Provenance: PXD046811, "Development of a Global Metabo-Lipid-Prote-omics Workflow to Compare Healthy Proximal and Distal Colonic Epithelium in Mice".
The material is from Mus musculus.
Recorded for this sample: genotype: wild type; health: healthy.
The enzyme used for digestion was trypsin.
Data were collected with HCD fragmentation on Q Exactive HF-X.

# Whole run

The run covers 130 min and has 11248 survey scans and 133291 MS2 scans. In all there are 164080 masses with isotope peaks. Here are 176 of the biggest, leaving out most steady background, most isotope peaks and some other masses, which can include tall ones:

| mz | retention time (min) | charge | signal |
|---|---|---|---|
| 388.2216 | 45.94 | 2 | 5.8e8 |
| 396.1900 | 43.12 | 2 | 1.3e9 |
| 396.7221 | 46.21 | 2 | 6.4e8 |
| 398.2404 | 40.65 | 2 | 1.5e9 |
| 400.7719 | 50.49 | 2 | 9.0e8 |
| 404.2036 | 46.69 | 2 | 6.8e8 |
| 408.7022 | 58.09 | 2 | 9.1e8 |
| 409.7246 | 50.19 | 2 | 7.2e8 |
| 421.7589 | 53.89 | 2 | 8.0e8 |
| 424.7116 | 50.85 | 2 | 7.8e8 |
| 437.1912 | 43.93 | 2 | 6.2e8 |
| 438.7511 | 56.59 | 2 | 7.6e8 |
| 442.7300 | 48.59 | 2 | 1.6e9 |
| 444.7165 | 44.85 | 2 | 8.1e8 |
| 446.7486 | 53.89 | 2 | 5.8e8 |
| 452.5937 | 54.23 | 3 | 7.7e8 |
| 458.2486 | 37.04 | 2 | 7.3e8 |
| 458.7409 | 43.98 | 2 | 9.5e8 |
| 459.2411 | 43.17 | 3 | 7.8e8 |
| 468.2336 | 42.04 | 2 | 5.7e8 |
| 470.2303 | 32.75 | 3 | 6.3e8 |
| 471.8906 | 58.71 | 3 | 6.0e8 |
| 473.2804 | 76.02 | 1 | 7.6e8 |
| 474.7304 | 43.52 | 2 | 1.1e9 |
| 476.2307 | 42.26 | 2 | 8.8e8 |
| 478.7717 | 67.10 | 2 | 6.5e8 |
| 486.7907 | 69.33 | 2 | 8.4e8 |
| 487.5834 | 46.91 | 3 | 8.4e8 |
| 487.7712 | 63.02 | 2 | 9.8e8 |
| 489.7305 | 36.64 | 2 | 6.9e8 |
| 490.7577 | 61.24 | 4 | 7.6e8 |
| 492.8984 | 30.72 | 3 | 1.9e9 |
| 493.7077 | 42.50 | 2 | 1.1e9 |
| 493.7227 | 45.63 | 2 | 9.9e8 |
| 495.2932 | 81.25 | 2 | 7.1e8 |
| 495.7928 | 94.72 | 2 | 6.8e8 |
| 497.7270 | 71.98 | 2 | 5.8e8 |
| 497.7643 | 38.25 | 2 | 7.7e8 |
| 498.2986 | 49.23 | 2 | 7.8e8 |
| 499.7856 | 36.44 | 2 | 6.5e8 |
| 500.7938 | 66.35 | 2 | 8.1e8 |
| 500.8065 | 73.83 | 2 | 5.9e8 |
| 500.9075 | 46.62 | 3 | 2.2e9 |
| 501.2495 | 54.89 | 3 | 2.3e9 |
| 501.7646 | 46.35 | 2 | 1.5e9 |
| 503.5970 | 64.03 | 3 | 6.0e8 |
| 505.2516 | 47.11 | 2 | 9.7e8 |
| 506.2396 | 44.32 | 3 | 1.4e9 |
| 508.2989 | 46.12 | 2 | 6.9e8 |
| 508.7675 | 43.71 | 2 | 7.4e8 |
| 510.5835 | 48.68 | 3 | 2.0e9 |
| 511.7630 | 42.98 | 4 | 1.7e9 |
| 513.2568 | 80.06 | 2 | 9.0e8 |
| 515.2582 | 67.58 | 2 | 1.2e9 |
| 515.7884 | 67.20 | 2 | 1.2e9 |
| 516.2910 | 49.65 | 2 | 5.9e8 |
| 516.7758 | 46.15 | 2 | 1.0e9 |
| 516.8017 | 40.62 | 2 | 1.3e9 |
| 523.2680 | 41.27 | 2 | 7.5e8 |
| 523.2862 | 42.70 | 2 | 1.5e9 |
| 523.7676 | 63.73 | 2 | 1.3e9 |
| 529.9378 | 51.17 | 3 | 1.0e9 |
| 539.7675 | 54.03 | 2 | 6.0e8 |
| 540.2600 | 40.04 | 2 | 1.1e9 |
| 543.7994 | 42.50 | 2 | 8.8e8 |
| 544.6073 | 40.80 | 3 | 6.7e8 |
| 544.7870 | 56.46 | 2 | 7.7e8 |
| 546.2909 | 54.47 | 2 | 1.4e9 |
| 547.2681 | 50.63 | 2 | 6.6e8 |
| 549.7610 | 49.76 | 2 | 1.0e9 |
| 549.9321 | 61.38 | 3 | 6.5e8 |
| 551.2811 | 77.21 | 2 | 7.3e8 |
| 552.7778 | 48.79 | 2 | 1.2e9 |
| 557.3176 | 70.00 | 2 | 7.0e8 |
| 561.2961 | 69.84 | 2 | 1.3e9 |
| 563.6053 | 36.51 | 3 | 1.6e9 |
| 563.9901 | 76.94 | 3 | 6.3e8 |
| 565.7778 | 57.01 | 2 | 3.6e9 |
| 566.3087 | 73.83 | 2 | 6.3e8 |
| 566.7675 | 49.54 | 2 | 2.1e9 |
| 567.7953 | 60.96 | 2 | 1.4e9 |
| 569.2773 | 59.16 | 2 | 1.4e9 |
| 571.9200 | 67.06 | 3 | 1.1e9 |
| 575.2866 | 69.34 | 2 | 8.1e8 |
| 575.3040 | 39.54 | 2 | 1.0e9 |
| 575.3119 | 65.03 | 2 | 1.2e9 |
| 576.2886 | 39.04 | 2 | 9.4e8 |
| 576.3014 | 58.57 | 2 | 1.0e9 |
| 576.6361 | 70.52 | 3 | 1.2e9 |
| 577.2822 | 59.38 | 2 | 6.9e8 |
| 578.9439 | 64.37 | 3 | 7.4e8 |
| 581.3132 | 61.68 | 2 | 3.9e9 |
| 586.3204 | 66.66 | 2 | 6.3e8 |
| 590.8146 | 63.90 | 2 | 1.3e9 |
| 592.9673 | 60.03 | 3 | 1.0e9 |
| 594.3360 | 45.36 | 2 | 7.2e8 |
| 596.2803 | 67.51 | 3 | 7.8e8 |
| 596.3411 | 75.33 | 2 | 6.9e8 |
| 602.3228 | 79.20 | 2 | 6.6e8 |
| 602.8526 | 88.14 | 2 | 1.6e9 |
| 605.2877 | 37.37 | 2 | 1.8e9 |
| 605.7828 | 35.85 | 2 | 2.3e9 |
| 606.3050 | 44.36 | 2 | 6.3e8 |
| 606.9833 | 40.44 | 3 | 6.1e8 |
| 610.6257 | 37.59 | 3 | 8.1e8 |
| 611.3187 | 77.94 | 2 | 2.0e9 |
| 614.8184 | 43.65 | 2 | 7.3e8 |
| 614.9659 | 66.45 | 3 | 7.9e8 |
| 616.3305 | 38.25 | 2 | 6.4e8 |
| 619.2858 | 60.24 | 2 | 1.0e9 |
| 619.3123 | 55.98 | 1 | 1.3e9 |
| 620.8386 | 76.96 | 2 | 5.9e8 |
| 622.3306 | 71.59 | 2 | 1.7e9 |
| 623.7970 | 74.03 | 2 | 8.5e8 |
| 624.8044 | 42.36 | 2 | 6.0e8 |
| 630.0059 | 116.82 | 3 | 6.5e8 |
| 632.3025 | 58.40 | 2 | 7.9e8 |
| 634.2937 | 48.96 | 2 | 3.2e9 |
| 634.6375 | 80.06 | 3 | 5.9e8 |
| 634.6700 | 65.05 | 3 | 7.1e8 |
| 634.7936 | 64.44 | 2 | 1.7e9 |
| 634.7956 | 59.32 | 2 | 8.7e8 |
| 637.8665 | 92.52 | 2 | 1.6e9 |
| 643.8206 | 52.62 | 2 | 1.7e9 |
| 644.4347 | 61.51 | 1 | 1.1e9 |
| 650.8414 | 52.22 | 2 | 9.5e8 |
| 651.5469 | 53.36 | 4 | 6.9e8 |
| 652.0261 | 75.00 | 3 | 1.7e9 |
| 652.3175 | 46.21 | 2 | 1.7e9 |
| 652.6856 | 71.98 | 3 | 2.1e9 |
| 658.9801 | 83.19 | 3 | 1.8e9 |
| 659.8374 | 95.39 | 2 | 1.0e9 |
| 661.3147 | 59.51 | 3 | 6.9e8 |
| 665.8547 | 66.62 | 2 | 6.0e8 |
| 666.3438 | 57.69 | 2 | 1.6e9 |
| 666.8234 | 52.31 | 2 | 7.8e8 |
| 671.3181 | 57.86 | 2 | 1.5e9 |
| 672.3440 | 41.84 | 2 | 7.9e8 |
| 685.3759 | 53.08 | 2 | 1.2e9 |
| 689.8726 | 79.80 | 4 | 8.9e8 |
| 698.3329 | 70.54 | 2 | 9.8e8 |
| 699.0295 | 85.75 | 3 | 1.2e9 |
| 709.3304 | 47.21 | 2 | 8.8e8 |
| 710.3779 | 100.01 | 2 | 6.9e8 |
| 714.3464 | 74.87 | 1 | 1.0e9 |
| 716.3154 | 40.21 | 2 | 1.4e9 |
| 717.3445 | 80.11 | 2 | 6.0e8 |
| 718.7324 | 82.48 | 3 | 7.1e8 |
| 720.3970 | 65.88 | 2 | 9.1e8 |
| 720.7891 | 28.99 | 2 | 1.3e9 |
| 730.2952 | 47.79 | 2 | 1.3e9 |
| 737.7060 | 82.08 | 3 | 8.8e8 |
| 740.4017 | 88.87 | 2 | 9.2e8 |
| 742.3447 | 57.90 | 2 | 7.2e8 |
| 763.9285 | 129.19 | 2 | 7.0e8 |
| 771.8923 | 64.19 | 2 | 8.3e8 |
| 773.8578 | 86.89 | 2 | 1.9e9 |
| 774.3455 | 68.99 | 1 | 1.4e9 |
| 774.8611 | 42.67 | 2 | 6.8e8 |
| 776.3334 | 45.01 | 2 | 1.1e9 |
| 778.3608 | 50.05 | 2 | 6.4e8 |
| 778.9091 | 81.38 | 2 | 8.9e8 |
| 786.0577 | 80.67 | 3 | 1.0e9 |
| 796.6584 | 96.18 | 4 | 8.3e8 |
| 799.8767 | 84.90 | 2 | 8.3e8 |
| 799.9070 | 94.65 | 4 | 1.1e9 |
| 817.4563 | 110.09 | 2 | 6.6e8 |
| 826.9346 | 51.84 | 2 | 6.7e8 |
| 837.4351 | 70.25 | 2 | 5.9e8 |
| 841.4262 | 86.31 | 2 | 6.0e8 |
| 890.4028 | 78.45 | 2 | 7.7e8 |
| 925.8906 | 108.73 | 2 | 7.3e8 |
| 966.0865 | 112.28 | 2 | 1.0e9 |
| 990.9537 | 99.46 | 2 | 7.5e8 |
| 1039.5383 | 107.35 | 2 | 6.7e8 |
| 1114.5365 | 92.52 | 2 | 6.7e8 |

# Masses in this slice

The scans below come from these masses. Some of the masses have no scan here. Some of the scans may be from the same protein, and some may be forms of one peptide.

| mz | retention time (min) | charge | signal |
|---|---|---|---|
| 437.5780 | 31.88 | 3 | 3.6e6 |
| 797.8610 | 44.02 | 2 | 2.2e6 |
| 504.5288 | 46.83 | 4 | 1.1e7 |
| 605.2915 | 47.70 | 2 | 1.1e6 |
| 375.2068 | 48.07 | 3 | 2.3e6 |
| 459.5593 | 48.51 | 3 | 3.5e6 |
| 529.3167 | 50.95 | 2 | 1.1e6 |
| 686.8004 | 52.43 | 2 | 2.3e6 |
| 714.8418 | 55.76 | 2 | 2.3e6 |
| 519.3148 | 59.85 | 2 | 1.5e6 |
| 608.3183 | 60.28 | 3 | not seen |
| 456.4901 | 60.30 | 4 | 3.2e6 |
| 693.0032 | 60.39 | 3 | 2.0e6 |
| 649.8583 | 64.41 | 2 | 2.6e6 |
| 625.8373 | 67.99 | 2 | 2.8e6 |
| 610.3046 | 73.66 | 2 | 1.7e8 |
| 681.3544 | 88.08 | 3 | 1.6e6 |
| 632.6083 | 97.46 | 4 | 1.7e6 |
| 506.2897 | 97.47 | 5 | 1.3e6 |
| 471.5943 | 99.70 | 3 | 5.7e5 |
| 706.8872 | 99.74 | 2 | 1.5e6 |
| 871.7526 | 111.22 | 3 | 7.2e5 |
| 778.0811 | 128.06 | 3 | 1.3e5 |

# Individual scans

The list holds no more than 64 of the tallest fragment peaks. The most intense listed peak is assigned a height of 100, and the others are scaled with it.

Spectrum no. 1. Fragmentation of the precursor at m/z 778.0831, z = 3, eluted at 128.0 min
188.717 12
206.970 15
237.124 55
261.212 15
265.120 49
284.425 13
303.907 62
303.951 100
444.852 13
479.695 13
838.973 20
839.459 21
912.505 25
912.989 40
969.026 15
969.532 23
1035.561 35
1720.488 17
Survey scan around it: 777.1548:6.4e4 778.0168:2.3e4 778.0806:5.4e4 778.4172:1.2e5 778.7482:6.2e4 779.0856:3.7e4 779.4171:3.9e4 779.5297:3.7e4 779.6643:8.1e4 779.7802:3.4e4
Candidate peptides:
1) TYMLFGSDRLELLAYLLGEK [60%]
Assigned peaks: {"237.124": "a2", "265.120": "b2", "912.505": "y16^2", "969.532": "y17^2 iso1", "838.973": "y15^2", "969.026": "y17^2"}

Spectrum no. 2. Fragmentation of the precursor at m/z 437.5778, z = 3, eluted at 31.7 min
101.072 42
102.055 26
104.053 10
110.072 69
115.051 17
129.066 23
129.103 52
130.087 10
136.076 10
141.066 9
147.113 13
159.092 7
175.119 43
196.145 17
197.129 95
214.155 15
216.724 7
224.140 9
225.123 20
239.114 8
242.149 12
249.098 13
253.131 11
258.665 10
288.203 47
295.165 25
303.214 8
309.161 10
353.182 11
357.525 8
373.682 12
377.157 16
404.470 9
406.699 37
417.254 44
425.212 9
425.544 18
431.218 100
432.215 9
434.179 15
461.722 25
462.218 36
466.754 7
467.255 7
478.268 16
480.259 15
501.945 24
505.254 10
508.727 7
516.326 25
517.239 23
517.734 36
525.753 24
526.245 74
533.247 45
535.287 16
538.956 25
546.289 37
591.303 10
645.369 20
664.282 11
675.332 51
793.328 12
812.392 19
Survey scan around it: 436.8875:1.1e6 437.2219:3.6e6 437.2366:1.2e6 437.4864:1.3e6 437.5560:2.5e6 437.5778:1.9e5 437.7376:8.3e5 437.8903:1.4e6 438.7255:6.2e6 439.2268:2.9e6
Candidate peptides:
1) IQSSIGGPNPGRK [90%]
Assigned peaks: {"129.103": "y1-H2O", "101.072": "immonium Q", "225.123": "b2-NH3", "535.287": "y11^2", "214.155": "a2", "147.113": "y1", "242.149": "b2", "130.087": "y1-NH3", "224.140": "b2-H2O", "303.214": "y2"}

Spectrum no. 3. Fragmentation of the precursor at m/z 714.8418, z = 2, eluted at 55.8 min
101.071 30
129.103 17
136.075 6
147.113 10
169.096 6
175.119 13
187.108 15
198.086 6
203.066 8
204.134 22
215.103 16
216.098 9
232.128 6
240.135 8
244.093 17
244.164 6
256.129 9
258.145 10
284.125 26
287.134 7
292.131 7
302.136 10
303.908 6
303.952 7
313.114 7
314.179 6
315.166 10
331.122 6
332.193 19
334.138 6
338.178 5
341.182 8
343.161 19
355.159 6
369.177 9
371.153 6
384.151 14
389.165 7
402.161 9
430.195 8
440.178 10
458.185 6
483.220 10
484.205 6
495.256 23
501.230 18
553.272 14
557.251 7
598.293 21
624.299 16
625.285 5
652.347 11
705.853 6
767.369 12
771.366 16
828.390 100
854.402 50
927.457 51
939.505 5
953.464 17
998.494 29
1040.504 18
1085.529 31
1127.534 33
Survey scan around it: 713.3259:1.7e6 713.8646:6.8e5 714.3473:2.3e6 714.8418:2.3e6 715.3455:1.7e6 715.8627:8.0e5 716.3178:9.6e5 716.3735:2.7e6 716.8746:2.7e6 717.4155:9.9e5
Candidate peptides:
1) DSVSSVSDVSQYR [90%]
Assigned peaks: {"854.402": "y7", "1127.534": "y10", "101.071": "immonium Q", "284.125": "b3-H2O", "1040.504": "y9", "953.464": "y8", "553.272": "y4", "175.119": "y1", "767.369": "y6", "652.347": "y5", "302.136": "b3", "315.166": "internal-VSQ", "203.066": "b2", "389.165": "b4", "557.251": "b6-H2O", "136.075": "immonium Y", "371.153": "b4-H2O", "458.185": "b5-H2O", "338.178": "y2"}
Probable second peptide in the scan: VDQSAVGFEYQGK [z=2] - y1 147.113, y2 204.134, b2 215.103, y3 332.193, b3 343.161, b4 430.195, y4 495.256, b5 501.230, y5 624.299, y6 771.366, y7 828.390, y8 927.457, y9 998.494, y10 1085.529

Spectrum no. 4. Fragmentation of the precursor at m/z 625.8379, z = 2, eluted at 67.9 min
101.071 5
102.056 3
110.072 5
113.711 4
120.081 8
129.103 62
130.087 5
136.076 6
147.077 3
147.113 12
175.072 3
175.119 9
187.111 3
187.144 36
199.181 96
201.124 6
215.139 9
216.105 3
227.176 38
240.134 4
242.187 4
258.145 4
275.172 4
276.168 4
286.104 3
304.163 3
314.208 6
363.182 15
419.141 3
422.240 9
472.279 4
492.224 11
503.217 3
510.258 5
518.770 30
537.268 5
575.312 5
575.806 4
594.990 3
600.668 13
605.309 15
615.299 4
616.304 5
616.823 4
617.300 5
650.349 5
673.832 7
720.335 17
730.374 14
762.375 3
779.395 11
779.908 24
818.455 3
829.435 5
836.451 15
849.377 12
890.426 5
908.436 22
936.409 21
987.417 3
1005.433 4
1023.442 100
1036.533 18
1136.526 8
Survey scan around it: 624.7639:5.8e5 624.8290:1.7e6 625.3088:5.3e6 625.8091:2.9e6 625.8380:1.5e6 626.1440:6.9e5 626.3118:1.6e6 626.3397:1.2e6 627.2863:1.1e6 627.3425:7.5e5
Candidate peptides:
1) KTLEEEFARK [90%]
Assigned peaks: {"129.103": "y1-H2O", "908.436": "y7", "730.374": "b6", "147.113": "y1", "779.395": "y6", "120.081": "immonium F", "890.426": "y7-H2O", "130.087": "y1-NH3", "650.349": "y5", "472.279": "b4", "616.823": "precursor-H2O^2", "762.375": "y6-NH3", "102.056": "immonium E"}
Probable second peptide in the scan: LLSSEDIEGMR [z=2] - y1 175.119, b2 227.176, b3 314.208, y3 363.182, y4 492.224, y5 605.309, y6 720.335, y7 849.377, y8 936.409, y9 1023.442, y10 1136.526

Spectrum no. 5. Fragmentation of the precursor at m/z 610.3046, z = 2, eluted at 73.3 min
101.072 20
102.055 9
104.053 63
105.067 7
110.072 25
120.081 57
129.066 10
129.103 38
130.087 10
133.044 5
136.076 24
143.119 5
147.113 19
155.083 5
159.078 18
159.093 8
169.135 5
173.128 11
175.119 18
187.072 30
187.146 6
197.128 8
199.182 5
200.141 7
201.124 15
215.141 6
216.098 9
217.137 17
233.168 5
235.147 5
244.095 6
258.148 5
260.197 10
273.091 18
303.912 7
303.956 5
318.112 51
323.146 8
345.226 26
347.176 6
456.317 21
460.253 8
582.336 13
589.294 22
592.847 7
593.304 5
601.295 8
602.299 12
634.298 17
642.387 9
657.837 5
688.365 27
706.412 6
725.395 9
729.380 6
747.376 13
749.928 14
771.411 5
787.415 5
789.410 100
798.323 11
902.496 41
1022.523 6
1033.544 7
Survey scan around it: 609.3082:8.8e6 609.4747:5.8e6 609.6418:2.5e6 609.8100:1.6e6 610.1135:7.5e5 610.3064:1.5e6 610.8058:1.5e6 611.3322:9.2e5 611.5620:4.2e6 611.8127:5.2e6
Candidate peptides:
1) DAMITVEDGIR [99%]
Assigned peaks: {"789.410": "y7", "104.053": "immonium M", "318.112": "b3", "902.496": "y8", "187.072": "b2", "688.365": "y6", "345.226": "y3", "589.294": "y5", "175.119": "y1", "159.078": "a2", "201.124": "internal-TV", "173.128": "internal-TV-CO", "102.055": "immonium E", "197.128": "internal-IT-H2O", "460.253": "y4", "601.295": "precursor-H2O^2", "1033.544": "y9", "187.146": "internal-IT-CO", "215.141": "internal-IT"}

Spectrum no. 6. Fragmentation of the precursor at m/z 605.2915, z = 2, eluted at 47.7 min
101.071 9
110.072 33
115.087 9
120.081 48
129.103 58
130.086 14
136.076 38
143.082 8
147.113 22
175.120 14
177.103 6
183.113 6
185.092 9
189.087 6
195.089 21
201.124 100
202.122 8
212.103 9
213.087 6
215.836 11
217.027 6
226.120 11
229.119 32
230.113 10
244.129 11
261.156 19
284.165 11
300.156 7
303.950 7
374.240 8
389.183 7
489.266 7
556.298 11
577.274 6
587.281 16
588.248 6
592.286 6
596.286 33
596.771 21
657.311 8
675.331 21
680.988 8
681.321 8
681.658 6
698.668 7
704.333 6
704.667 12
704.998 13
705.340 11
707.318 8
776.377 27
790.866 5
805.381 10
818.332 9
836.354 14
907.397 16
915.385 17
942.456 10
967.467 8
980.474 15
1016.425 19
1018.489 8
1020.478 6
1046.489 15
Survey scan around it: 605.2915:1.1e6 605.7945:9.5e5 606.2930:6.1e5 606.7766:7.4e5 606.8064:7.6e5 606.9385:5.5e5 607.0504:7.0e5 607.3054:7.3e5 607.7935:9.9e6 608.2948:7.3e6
Candidate peptides:
1) QTGFTADDINK [99%]
Assigned peaks: {"129.103": "y1-H2O", "120.081": "immonium F", "596.286": "precursor-H2O^2", "776.377": "y7", "147.113": "y1", "596.771": "precursor-NH3^2", "675.331": "y6", "261.156": "y2", "980.474": "y9", "836.354": "b8", "130.086": "y1-NH3", "244.129": "y2-NH3", "230.113": "b2", "212.103": "b2-H2O", "101.071": "a1", "818.332": "b8-H2O", "657.311": "y6-H2O", "374.240": "y3", "202.122": "a2", "489.266": "y4", "213.087": "b2-NH3"}

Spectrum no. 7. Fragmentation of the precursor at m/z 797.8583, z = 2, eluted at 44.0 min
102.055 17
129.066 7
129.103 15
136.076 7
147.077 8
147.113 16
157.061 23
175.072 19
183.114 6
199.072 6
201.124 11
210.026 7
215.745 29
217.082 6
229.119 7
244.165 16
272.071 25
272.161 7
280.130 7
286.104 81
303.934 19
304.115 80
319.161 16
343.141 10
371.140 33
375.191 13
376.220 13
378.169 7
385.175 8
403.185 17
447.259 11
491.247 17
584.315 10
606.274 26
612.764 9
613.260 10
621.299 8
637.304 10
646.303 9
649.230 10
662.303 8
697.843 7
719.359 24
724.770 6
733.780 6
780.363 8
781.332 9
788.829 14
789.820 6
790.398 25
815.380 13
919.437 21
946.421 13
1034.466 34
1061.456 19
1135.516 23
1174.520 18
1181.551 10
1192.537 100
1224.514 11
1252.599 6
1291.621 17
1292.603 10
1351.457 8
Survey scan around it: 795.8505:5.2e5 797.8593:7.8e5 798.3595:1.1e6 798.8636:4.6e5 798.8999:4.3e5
Candidate peptides:
1) SSEVGTDEALDDTQK [99%]
Assigned peaks: {"1192.537": "y11", "286.104": "b3-H2O", "304.115": "b3", "1034.466": "y9", "606.274": "y5", "790.398": "y7", "719.359": "y6", "1135.516": "y10", "157.061": "b2-H2O", "919.437": "y8", "175.072": "b2", "1174.520": "y11-H2O", "102.055": "immonium E", "491.247": "y4", "403.185": "b4", "147.113": "y1", "129.103": "y1-H2O", "376.220": "y3", "375.191": "a4", "201.124": "internal-EV-CO", "637.304": "y12-H2O^2", "646.303": "y12^2", "147.077": "a2", "385.175": "b4-H2O", "229.119": "internal-EV", "199.072": "internal-SE-H2O", "217.082": "internal-SE"}

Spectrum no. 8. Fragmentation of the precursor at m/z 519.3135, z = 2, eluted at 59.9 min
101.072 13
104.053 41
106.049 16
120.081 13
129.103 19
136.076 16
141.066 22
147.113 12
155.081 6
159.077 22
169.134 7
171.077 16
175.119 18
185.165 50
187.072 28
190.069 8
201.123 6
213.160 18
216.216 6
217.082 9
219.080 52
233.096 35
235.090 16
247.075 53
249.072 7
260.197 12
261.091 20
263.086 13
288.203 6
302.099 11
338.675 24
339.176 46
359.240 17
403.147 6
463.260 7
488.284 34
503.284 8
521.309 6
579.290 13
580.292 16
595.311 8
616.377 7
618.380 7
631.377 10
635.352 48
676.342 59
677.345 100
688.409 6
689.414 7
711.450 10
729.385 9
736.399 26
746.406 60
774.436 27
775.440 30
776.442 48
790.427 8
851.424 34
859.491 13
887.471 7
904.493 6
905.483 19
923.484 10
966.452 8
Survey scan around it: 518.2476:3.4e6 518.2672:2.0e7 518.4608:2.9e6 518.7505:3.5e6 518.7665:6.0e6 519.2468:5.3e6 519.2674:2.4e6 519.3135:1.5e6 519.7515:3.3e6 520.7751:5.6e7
Candidate peptides:
1) KRHIDQLK [90%]
Assigned peaks: {"736.399": "y6-NH3", "129.103": "y1-H2O", "101.072": "immonium Q", "260.197": "y2", "147.113": "y1", "503.284": "y4", "616.377": "y5"}
Probable second peptide in the scan: ADDTFEALR [z=2] - y1 175.119, b2 187.072, y2 288.203, b3 302.099, y3 359.240, b4 403.147, y4 488.284, y5 635.352, y7 851.424, y8 966.452

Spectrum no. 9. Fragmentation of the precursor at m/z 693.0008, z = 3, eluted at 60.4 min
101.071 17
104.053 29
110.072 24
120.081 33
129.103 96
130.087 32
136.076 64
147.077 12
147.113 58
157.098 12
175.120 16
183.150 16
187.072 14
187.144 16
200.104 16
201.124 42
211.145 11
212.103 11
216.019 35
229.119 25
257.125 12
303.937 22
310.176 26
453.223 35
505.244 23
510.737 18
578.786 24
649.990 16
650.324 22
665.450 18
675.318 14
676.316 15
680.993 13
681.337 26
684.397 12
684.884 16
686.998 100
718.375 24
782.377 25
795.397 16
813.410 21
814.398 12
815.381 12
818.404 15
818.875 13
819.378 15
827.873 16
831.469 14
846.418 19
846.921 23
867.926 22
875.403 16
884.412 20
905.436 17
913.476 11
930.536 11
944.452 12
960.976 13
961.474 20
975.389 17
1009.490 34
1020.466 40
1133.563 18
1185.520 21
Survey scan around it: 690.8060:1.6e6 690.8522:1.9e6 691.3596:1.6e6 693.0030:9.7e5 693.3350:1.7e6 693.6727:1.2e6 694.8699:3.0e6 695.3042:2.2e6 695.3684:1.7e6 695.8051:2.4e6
Candidate peptides:
1) EGAQKEGLMLDSHEELYK [99%]
Assigned peaks: {"686.998": "precursor-H2O^3", "129.103": "y1-H2O", "136.076": "immonium Y", "147.113": "y1", "201.124": "internal-LD-CO", "1020.466": "y8", "453.223": "y7^2", "130.087": "y1-NH3", "104.053": "immonium M", "310.176": "y2", "782.377": "y13^2", "229.119": "internal-LD", "110.072": "immonium H", "846.921": "y14^2 iso1", "650.324": "y17^3 iso1", "813.410": "b8", "884.412": "b16^2", "846.418": "y14^2", "510.737": "y8^2", "101.071": "immonium Q", "905.436": "y7", "200.104": "internal-AQ", "875.403": "b16-H2O^2", "827.873": "b15^2", "795.397": "b8-H2O", "649.990": "y17^3", "818.404": "y6", "819.378": "b15-H2O^2 iso1", "187.072": "b2", "818.875": "b15-H2O^2", "147.077": "y2-NH3^2", "257.125": "internal-GAQ", "944.452": "b9"}

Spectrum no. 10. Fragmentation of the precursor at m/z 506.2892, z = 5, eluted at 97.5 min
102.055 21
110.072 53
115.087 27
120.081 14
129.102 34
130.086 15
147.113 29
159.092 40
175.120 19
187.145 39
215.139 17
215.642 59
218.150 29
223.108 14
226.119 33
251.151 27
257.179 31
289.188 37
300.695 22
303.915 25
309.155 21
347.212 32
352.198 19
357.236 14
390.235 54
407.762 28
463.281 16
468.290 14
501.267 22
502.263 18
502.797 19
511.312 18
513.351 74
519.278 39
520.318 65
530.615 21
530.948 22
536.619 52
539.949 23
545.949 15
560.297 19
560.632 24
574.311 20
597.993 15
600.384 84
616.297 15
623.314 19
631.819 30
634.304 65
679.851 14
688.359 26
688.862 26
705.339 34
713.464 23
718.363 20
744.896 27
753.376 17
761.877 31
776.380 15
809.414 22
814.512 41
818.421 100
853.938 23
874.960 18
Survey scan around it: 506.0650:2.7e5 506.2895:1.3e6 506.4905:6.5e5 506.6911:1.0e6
Candidate peptides:
1) TLHTTASNWLHLIPQTLSPLKR [99%]
Assigned peaks: {"600.384": "y5", "513.351": "y4", "520.318": "y9^2", "110.072": "immonium H", "814.512": "y7", "159.092": "immonium W", "187.145": "a2", "226.119": "internal-PQ", "347.212": "y9^3", "257.179": "y4^2", "631.819": "b11^2", "407.762": "y7^2", "251.151": "internal-LH", "744.896": "b13^2", "688.862": "b12^2 iso1", "688.359": "b12^2", "713.464": "y6", "300.695": "y5^2", "175.120": "y1", "352.198": "b3", "511.312": "y9-H2O^2", "215.139": "b2", "463.281": "y8-NH3^2", "468.290": "y12^3", "357.236": "y6^2", "679.851": "b12-NH3^2"}
Probable second peptide in the scan: DRVLEELHKAEDSLLAADETAAK [z=5] - y1 147.113, y2 218.150, y3 289.188, y4 390.235, y5 519.278, y6 634.304, y7 705.339, y8 776.380

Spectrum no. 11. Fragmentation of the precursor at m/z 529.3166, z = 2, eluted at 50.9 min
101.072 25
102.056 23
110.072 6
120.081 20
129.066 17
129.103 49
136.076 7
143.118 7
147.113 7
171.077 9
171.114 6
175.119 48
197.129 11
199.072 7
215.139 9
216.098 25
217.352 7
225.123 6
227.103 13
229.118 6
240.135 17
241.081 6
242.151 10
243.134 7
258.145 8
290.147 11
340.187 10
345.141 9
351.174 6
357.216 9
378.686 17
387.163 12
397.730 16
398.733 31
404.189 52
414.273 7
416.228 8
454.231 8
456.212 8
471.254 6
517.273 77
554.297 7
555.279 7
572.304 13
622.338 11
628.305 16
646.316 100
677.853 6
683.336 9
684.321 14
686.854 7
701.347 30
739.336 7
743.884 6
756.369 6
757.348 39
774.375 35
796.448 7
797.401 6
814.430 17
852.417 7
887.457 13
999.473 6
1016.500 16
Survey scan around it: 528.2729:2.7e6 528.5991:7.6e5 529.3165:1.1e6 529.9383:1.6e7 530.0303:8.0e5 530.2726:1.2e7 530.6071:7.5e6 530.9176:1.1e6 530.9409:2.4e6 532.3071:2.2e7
Candidate peptides:
1) KEVELVVNK [90%]
Assigned peaks: {"129.103": "y1-H2O", "102.056": "immonium E", "240.135": "b2-H2O", "340.187": "b3-NH3", "357.216": "b3", "258.145": "b2", "147.113": "y1"}
Probable second peptide in the scan: TNEKVELQELNDR [z=3] - y1 175.119, b2 216.098, y2 290.147, b3 345.141, y3 404.189, y4 517.273, b5 572.304, y5 646.316, b6 701.347, y6 774.375, b7 814.430, y7 887.457, y8 1016.500

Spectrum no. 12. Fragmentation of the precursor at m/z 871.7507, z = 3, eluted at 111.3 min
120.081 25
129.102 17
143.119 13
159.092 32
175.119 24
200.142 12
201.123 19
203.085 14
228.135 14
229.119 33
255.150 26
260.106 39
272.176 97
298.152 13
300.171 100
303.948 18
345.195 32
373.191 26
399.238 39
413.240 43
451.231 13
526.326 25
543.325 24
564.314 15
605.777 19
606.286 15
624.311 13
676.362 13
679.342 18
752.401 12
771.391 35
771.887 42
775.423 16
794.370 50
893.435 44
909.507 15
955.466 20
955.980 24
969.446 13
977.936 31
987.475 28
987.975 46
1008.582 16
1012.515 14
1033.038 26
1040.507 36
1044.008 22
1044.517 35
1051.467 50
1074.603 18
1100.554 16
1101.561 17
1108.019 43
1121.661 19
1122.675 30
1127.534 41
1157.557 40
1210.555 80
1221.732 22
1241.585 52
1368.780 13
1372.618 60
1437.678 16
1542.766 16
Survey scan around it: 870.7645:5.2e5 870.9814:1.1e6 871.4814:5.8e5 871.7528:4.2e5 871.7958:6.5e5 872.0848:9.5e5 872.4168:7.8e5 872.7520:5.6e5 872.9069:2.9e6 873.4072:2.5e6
Candidate peptides:
1) WLVLFC[+57.0215]DEINLPDMDKYGTQR [90%]
Assigned peaks: {"300.171": "b2", "272.176": "a2", "1210.555": "y10", "1051.467": "y17^2", "1108.019": "y18^2", "1157.557": "y19^2", "399.238": "b3", "159.092": "immonium W", "977.936": "y16^2", "120.081": "immonium F", "175.119": "y1", "605.777": "y10^2", "1437.678": "y12", "624.311": "y5", "752.401": "y6"}

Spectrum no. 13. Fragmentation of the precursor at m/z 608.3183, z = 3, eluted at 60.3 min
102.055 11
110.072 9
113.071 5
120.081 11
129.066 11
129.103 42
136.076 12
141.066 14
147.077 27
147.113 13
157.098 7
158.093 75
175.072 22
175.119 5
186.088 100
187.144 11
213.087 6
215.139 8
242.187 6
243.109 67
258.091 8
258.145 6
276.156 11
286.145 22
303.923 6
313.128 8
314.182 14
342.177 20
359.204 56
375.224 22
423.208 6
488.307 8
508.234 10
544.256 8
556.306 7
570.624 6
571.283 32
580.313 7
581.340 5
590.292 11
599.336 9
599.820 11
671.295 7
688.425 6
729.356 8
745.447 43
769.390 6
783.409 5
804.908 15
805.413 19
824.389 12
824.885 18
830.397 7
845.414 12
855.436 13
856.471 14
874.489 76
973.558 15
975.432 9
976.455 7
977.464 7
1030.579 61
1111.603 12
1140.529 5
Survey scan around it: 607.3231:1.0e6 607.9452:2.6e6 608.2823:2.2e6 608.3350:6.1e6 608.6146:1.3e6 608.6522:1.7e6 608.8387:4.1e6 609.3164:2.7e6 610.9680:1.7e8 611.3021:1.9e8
Candidate peptides:
1) ITADQALKHPWVC[+57.0215]QR [90%]
Assigned peaks: {"158.093": "y1-NH3", "805.413": "y13^2 iso1", "804.908": "y13^2", "855.436": "y14^2", "845.414": "y6", "187.144": "a2", "110.072": "immonium H", "215.139": "b2", "423.208": "y6^2", "769.390": "y12^2", "570.624": "y14^3", "175.119": "y1"}
Probable second peptide in the scan: NAGVEGSLIVEK [z=2] - y1 147.113, b2 186.088, b3 243.109, y2 276.156, b4 342.177, y3 375.224, y4 488.307, y6 688.425, y7 745.447, y8 874.489, y9 973.558, y10 1030.579

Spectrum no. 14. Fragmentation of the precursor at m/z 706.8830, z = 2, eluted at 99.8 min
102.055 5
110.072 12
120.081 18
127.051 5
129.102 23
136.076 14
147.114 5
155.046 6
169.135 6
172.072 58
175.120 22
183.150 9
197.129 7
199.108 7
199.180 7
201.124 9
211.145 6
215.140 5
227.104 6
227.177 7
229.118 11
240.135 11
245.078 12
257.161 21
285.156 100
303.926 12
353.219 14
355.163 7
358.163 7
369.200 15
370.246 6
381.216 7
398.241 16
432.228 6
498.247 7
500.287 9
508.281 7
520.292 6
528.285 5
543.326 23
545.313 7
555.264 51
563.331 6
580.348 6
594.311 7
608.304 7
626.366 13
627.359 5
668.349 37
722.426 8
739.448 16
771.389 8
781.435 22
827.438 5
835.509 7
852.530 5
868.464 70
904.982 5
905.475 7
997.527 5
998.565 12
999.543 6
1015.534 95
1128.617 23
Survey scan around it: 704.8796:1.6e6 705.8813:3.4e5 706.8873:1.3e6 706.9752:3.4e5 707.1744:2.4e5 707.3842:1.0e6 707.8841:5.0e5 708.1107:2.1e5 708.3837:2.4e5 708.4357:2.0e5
Candidate peptides:
1) GNLLFSLIGEGHR [90%]
Assigned peaks: {"285.156": "b3", "1015.534": "y9", "868.464": "y8", "172.072": "b2", "555.264": "y5", "668.349": "y6", "1128.617": "y10", "781.435": "y7", "175.120": "y1", "257.161": "a3", "120.081": "immonium F", "398.241": "b4", "369.200": "y3", "110.072": "immonium H", "201.124": "internal-SL", "199.180": "internal-LL-CO", "545.313": "b5", "227.177": "internal-LL", "498.247": "y4", "381.216": "b4-NH3", "155.046": "b2-NH3", "370.246": "a4", "102.055": "immonium E", "528.285": "b5-NH3", "997.527": "y9-H2O"}

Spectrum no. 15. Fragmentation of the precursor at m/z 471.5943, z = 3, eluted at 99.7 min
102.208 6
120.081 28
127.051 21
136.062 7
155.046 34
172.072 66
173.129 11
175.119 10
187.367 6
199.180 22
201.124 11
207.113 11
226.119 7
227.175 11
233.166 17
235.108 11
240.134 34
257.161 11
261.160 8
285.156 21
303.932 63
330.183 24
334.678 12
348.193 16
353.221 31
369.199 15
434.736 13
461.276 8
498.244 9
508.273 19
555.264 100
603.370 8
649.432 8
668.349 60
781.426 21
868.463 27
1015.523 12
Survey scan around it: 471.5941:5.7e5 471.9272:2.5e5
The same neutral mass as scan 14, at another charge and at about the same time. Shared peaks include that scan's y1, y3, y4, y5, y6, y7, y8 and y9.
Candidate peptides:
1) GNLLFSLIGEGHR [99%]
Assigned peaks: {"555.264": "y5", "172.072": "b2", "668.349": "y6", "155.046": "b2-NH3", "120.081": "immonium F", "868.463": "y8", "330.183": "internal-LFS-H2O", "199.180": "internal-LL-CO", "285.156": "b3", "781.426": "y7", "508.273": "y9^2", "233.166": "internal-LF-CO", "348.193": "internal-LFS", "369.199": "y3", "434.736": "y8^2", "334.678": "y6^2", "1015.523": "y9", "201.124": "internal-SL", "207.113": "internal-FS-CO", "257.161": "a3", "173.129": "internal-SL-CO", "235.108": "internal-FS", "227.175": "internal-LL", "175.119": "y1", "498.244": "y4", "461.276": "internal-LLFS", "261.160": "internal-LF"}

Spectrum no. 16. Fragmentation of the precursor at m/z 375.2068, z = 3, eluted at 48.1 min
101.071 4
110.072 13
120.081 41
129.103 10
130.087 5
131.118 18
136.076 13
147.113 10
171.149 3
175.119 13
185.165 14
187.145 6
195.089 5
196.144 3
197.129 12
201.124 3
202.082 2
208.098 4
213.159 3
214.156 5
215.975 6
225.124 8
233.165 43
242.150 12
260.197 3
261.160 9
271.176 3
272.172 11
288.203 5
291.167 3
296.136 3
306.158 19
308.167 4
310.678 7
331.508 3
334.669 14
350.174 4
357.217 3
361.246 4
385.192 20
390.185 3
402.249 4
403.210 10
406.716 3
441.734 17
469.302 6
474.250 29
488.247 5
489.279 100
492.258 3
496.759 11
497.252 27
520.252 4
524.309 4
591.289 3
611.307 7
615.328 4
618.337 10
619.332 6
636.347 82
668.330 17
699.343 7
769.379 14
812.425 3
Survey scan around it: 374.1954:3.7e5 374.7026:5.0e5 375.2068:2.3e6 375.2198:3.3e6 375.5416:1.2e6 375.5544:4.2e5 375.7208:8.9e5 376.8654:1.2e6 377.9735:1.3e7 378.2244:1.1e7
Candidate peptides:
1) LQLTGHAMPR [99%]
Assigned peaks: {"474.250": "y4", "497.252": "y9-NH3^2", "385.192": "y7^2", "306.158": "y5^2", "441.734": "y8^2", "668.330": "y6", "769.379": "y7", "334.669": "y6^2", "175.119": "y1", "110.072": "immonium H", "242.150": "b2", "272.172": "y2", "496.759": "y9-H2O^2", "403.210": "y3", "225.124": "b2-NH3", "611.307": "y5", "214.156": "a2", "101.071": "immonium Q", "296.136": "internal-TGH"}

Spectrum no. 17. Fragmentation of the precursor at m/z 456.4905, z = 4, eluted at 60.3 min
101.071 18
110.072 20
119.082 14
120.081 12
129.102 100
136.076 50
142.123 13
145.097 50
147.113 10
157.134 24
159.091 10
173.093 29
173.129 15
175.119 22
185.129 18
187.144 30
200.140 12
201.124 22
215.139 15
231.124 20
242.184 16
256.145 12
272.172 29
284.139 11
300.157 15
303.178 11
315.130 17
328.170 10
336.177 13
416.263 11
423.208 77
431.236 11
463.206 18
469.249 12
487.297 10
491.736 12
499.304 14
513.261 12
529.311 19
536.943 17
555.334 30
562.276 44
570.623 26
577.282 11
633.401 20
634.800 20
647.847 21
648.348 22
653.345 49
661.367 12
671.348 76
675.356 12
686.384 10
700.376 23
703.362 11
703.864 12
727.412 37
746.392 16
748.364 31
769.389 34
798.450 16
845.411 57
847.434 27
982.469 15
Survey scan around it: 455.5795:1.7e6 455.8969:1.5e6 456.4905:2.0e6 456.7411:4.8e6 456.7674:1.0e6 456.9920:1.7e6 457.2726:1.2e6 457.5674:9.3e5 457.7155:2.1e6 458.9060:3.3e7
Same neutral mass as scan 13, at another charge and at about the same time. The peaks in common include scan 13's b2, y1, y6, y6^2, y12^2 and y14^3.
Candidate peptides:
1) ITADQALKHPWVC[+57.0215]QR [99%]
Assigned peaks: {"423.208": "y6^2", "845.411": "y6", "562.276": "y4", "769.389": "y12^2", "748.364": "y5", "187.144": "a2", "570.623": "y14^3", "648.348": "y10^2 iso1", "175.119": "y1", "647.847": "y10^2", "110.072": "immonium H", "101.071": "immonium Q", "463.206": "y3", "315.130": "internal-ADQ", "536.943": "y13^3", "215.139": "b2", "982.469": "y7", "703.864": "y11-NH3^2 iso1", "513.261": "y12^3", "491.736": "y7^2", "703.362": "y11-NH3^2", "303.178": "y2", "159.091": "immonium W"}

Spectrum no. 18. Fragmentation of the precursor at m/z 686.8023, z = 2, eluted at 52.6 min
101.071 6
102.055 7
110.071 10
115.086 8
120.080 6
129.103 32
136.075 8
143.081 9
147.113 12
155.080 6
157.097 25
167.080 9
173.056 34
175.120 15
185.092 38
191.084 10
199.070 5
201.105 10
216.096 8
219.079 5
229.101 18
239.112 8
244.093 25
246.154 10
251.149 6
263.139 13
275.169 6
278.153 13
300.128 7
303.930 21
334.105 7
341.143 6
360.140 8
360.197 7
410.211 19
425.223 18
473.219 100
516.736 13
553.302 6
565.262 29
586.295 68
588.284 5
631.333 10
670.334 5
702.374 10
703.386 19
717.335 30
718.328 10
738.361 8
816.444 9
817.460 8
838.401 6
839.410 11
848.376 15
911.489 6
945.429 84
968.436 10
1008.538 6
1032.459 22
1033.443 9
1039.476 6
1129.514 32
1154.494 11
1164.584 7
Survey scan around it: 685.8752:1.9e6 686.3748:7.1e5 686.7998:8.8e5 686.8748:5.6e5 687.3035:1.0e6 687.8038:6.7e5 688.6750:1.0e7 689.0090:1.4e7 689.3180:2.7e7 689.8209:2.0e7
Candidate peptides:
1) DGAPSPMMPNEAR [99%]
Assigned peaks: {"473.219": "y8^2", "945.429": "y8", "586.295": "y5", "185.092": "internal-PS", "173.056": "b2", "1129.514": "y10", "717.335": "y6", "565.262": "y10^2", "244.093": "b3", "157.097": "internal-PS-CO", "1032.459": "y9", "229.101": "internal-PM", "175.120": "y1", "848.376": "y7", "516.736": "y9^2", "246.154": "y2", "201.105": "internal-PM-CO", "167.080": "internal-PS-H2O", "360.140": "internal-PMM", "216.096": "a3", "102.055": "immonium E", "341.143": "b4"}

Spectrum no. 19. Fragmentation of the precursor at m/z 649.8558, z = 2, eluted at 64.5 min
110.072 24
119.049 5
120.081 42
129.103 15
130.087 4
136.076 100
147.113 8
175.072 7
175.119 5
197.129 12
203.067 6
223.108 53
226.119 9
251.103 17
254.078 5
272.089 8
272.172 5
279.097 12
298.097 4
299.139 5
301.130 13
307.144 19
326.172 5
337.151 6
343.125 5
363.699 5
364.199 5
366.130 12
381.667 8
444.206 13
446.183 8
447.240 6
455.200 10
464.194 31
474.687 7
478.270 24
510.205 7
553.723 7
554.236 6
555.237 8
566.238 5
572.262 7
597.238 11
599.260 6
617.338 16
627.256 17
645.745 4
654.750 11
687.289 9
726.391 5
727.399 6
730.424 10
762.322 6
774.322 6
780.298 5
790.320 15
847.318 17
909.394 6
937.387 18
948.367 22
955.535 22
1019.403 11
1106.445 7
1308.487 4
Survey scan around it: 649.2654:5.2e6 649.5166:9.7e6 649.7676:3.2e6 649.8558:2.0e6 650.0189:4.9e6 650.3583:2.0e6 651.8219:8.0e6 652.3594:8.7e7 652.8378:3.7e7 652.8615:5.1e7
Candidate peptides:
1) LTEPQLGLGSQR [90%]
Assigned peaks: {"478.270": "y9^2", "955.535": "y9", "617.338": "y6", "197.129": "b2-H2O", "730.424": "y7", "175.119": "y1", "326.172": "b3-H2O"}
Probable second peptide in the scan: YYHYYFVSYDSSATC[+57.0215]DQHC[+57.0215]K [z=4] - y1 147.113, y2 307.144, y3 444.206, b3 464.194, y4 572.262, b4 627.256, y5 687.289, b5 790.320, y6 847.318, b6 937.387, y7 948.367, y8 1019.403

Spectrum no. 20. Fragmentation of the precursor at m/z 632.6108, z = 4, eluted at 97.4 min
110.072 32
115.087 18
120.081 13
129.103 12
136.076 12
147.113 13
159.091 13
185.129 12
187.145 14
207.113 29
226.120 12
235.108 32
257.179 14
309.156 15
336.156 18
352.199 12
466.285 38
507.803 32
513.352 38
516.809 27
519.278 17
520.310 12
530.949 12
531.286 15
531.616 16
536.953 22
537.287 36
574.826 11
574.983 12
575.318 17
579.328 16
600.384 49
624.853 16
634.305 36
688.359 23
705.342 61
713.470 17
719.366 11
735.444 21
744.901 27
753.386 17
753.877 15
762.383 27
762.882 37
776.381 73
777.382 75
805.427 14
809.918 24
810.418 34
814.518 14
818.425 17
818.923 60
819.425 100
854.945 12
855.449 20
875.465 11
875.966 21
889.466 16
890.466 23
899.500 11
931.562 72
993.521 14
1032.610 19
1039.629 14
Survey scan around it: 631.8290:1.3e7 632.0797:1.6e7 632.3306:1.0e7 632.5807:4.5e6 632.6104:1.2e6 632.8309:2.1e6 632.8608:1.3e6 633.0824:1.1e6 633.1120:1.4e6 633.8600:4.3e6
Same neutral mass as scan 10, at another charge and at about the same time. The peaks in common include scan 10's b3, b12^2, b13^2, y4, y4^2, y5, y6 and y7.
Candidate peptides:
1) TLHTTASNWLHLIPQTLSPLKR [90%]
Assigned peaks: {"600.384": "y5", "513.352": "y4", "110.072": "immonium H", "744.901": "b13^2", "688.359": "b12^2", "713.470": "y6", "187.145": "a2", "814.518": "y7", "1039.629": "y9", "257.179": "y4^2", "159.091": "immonium W", "352.199": "b3"}
Probable second peptide in the scan: DRVLEELHKAEDSLLAADETAAK [z=4] - y1 147.113, y5 519.278, y6 634.305, y7 705.342, y8 776.381, y9 889.466

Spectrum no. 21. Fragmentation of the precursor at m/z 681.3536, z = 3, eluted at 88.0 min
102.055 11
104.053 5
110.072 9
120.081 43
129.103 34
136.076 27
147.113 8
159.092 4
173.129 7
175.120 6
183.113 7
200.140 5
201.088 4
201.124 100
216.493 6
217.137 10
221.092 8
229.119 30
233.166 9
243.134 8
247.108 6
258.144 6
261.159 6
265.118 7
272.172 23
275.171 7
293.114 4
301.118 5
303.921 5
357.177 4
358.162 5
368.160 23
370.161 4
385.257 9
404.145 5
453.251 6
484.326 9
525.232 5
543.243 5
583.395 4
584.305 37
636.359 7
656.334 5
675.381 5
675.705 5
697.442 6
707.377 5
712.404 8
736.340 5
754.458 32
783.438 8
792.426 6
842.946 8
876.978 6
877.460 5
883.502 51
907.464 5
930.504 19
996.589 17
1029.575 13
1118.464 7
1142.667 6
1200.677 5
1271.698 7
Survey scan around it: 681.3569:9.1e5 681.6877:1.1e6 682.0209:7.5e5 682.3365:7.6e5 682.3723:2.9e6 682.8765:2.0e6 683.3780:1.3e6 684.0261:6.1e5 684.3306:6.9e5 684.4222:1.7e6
Candidate peptides:
1) DLEGENIEIVFAKPPDQK [99%]
Assigned peaks: {"201.124": "a2", "120.081": "immonium F", "584.305": "y5", "129.103": "y1-H2O", "229.119": "b2", "930.504": "y8", "1029.575": "y9", "102.055": "immonium E", "147.113": "y1", "783.438": "y7", "243.134": "internal-LE", "712.404": "y6", "842.946": "y15^2", "636.359": "y11^2", "1271.698": "y11", "275.171": "y2", "1142.667": "y10", "258.144": "y2-NH3", "907.464": "y16^2", "358.162": "b3", "200.140": "internal-AK", "357.177": "internal-ENI"}

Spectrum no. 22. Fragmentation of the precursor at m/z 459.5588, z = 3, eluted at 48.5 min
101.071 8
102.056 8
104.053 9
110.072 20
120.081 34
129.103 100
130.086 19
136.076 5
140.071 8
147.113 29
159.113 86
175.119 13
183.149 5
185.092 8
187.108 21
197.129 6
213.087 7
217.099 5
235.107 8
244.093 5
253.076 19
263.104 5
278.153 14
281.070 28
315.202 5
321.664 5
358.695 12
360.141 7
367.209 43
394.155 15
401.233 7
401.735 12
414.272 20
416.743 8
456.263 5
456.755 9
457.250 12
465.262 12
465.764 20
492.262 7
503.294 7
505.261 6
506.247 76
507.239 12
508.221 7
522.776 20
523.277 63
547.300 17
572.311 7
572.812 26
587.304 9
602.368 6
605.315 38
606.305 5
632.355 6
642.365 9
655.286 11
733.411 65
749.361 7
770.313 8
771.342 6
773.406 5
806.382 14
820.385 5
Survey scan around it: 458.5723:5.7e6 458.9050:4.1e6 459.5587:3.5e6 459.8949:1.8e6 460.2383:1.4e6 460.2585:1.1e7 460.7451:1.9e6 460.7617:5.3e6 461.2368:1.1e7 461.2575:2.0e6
Candidate peptides:
1) C[+39.9949]HLLVEHETQK [40%]
Assigned peaks: {"129.103": "y1-H2O", "147.113": "y1", "281.070": "b2", "110.072": "immonium H", "253.076": "a2", "130.086": "y1-NH3", "394.155": "b3", "507.239": "b4", "101.071": "immonium Q", "102.056": "immonium E", "492.262": "y8^2", "505.261": "y4", "321.664": "y5^2", "606.305": "b5"}

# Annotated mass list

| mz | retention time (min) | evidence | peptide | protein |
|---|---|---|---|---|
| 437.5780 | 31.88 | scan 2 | IQSSIGGPNPGRK | Nhlrc2 |
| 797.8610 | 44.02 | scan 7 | SSEVGTDEALDDTQK | Slk |
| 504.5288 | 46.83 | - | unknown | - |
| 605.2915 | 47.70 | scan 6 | QTGFTADDINK | Hspa14 |
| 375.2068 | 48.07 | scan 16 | LQLTGHAMPR | Stim1 |
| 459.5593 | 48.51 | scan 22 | C[+39.9949]HLLVEHETQK (only a guess) | Slk (or a close relative), if the peptide is right |
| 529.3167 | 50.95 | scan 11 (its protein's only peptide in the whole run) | KEVELVVNK | Ppp1r36 (rests on one peptide) |
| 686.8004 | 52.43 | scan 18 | DGAPSPMMPNEAR | Polr2b |
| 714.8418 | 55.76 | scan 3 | DSVSSVSDVSQYR | Eps8 |
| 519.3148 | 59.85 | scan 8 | KRHIDQLK | Polr2b |
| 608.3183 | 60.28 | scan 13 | ITADQALKHPWVC[+57.0215]QR | Camk2g |
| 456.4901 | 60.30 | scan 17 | ITADQALKHPWVC[+57.0215]QR | Camk2g |
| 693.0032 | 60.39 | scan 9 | EGAQKEGLMLDSHEELYK | Dync1h1 |
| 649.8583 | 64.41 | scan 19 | LTEPQLGLGSQR | Stim1 |
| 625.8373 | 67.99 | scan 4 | KTLEEEFARK | Slk |
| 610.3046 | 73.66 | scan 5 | DAMITVEDGIR | Eps8 |
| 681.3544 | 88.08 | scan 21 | DLEGENIEIVFAKPPDQK | Syncrip |
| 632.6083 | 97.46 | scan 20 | TLHTTASNWLHLIPQTLSPLKR | Dync1h1 |
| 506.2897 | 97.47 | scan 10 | TLHTTASNWLHLIPQTLSPLKR | Dync1h1 |
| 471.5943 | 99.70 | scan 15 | GNLLFSLIGEGHR | Nhlrc2 |
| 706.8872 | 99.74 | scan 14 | GNLLFSLIGEGHR | Nhlrc2 |
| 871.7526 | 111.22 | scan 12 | WLVLFC[+57.0215]DEINLPDMDKYGTQR | Dync1h1 |
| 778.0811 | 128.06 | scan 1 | TYMLFGSDRLELLAYLLGEK (uncertain) | Gstk1, if the peptide is right |

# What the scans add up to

- Scans 2, 14 and 15: 2 peptides of NHL repeat-containing protein 2 (Nhlrc2, Q8BZW8). These scans cover residues 172-184 and 257-269 of its 725 residues.
- Scans 3 and 5: 2 peptides of Epidermal growth factor receptor kinase substrate 8 (Eps8, Q08509). These scans cover residues 54-66 and 79-89 of its 821 residues.
- Scans 4 and 7: 2 peptides of STE20-like serine/threonine-protein kinase (Slk, O54988). These scans cover residues 542-556 and 1185-1194 of its 1233 residues. Scan 22 may belong here too.
- Scans 8 and 18: 2 peptides of DNA-directed RNA polymerase II subunit RPB2 (Polr2b, Q8CFI7). These scans cover residues 102-114 and 637-644 of its 1174 residues.
- Scans 9, 10, 12 and 20: 3 peptides of Cytoplasmic dynein 1 heavy chain 1 (Dync1h1, Q9JHU4). These scans cover residues 2656-2676, 3033-3050 and 4377-4398 of its 4644 residues.
- Scans 16 and 19: 2 peptides of Stromal interaction molecule 1 (Stim1, P70302). These scans cover residues 157-166 and 503-514 of its 685 residues.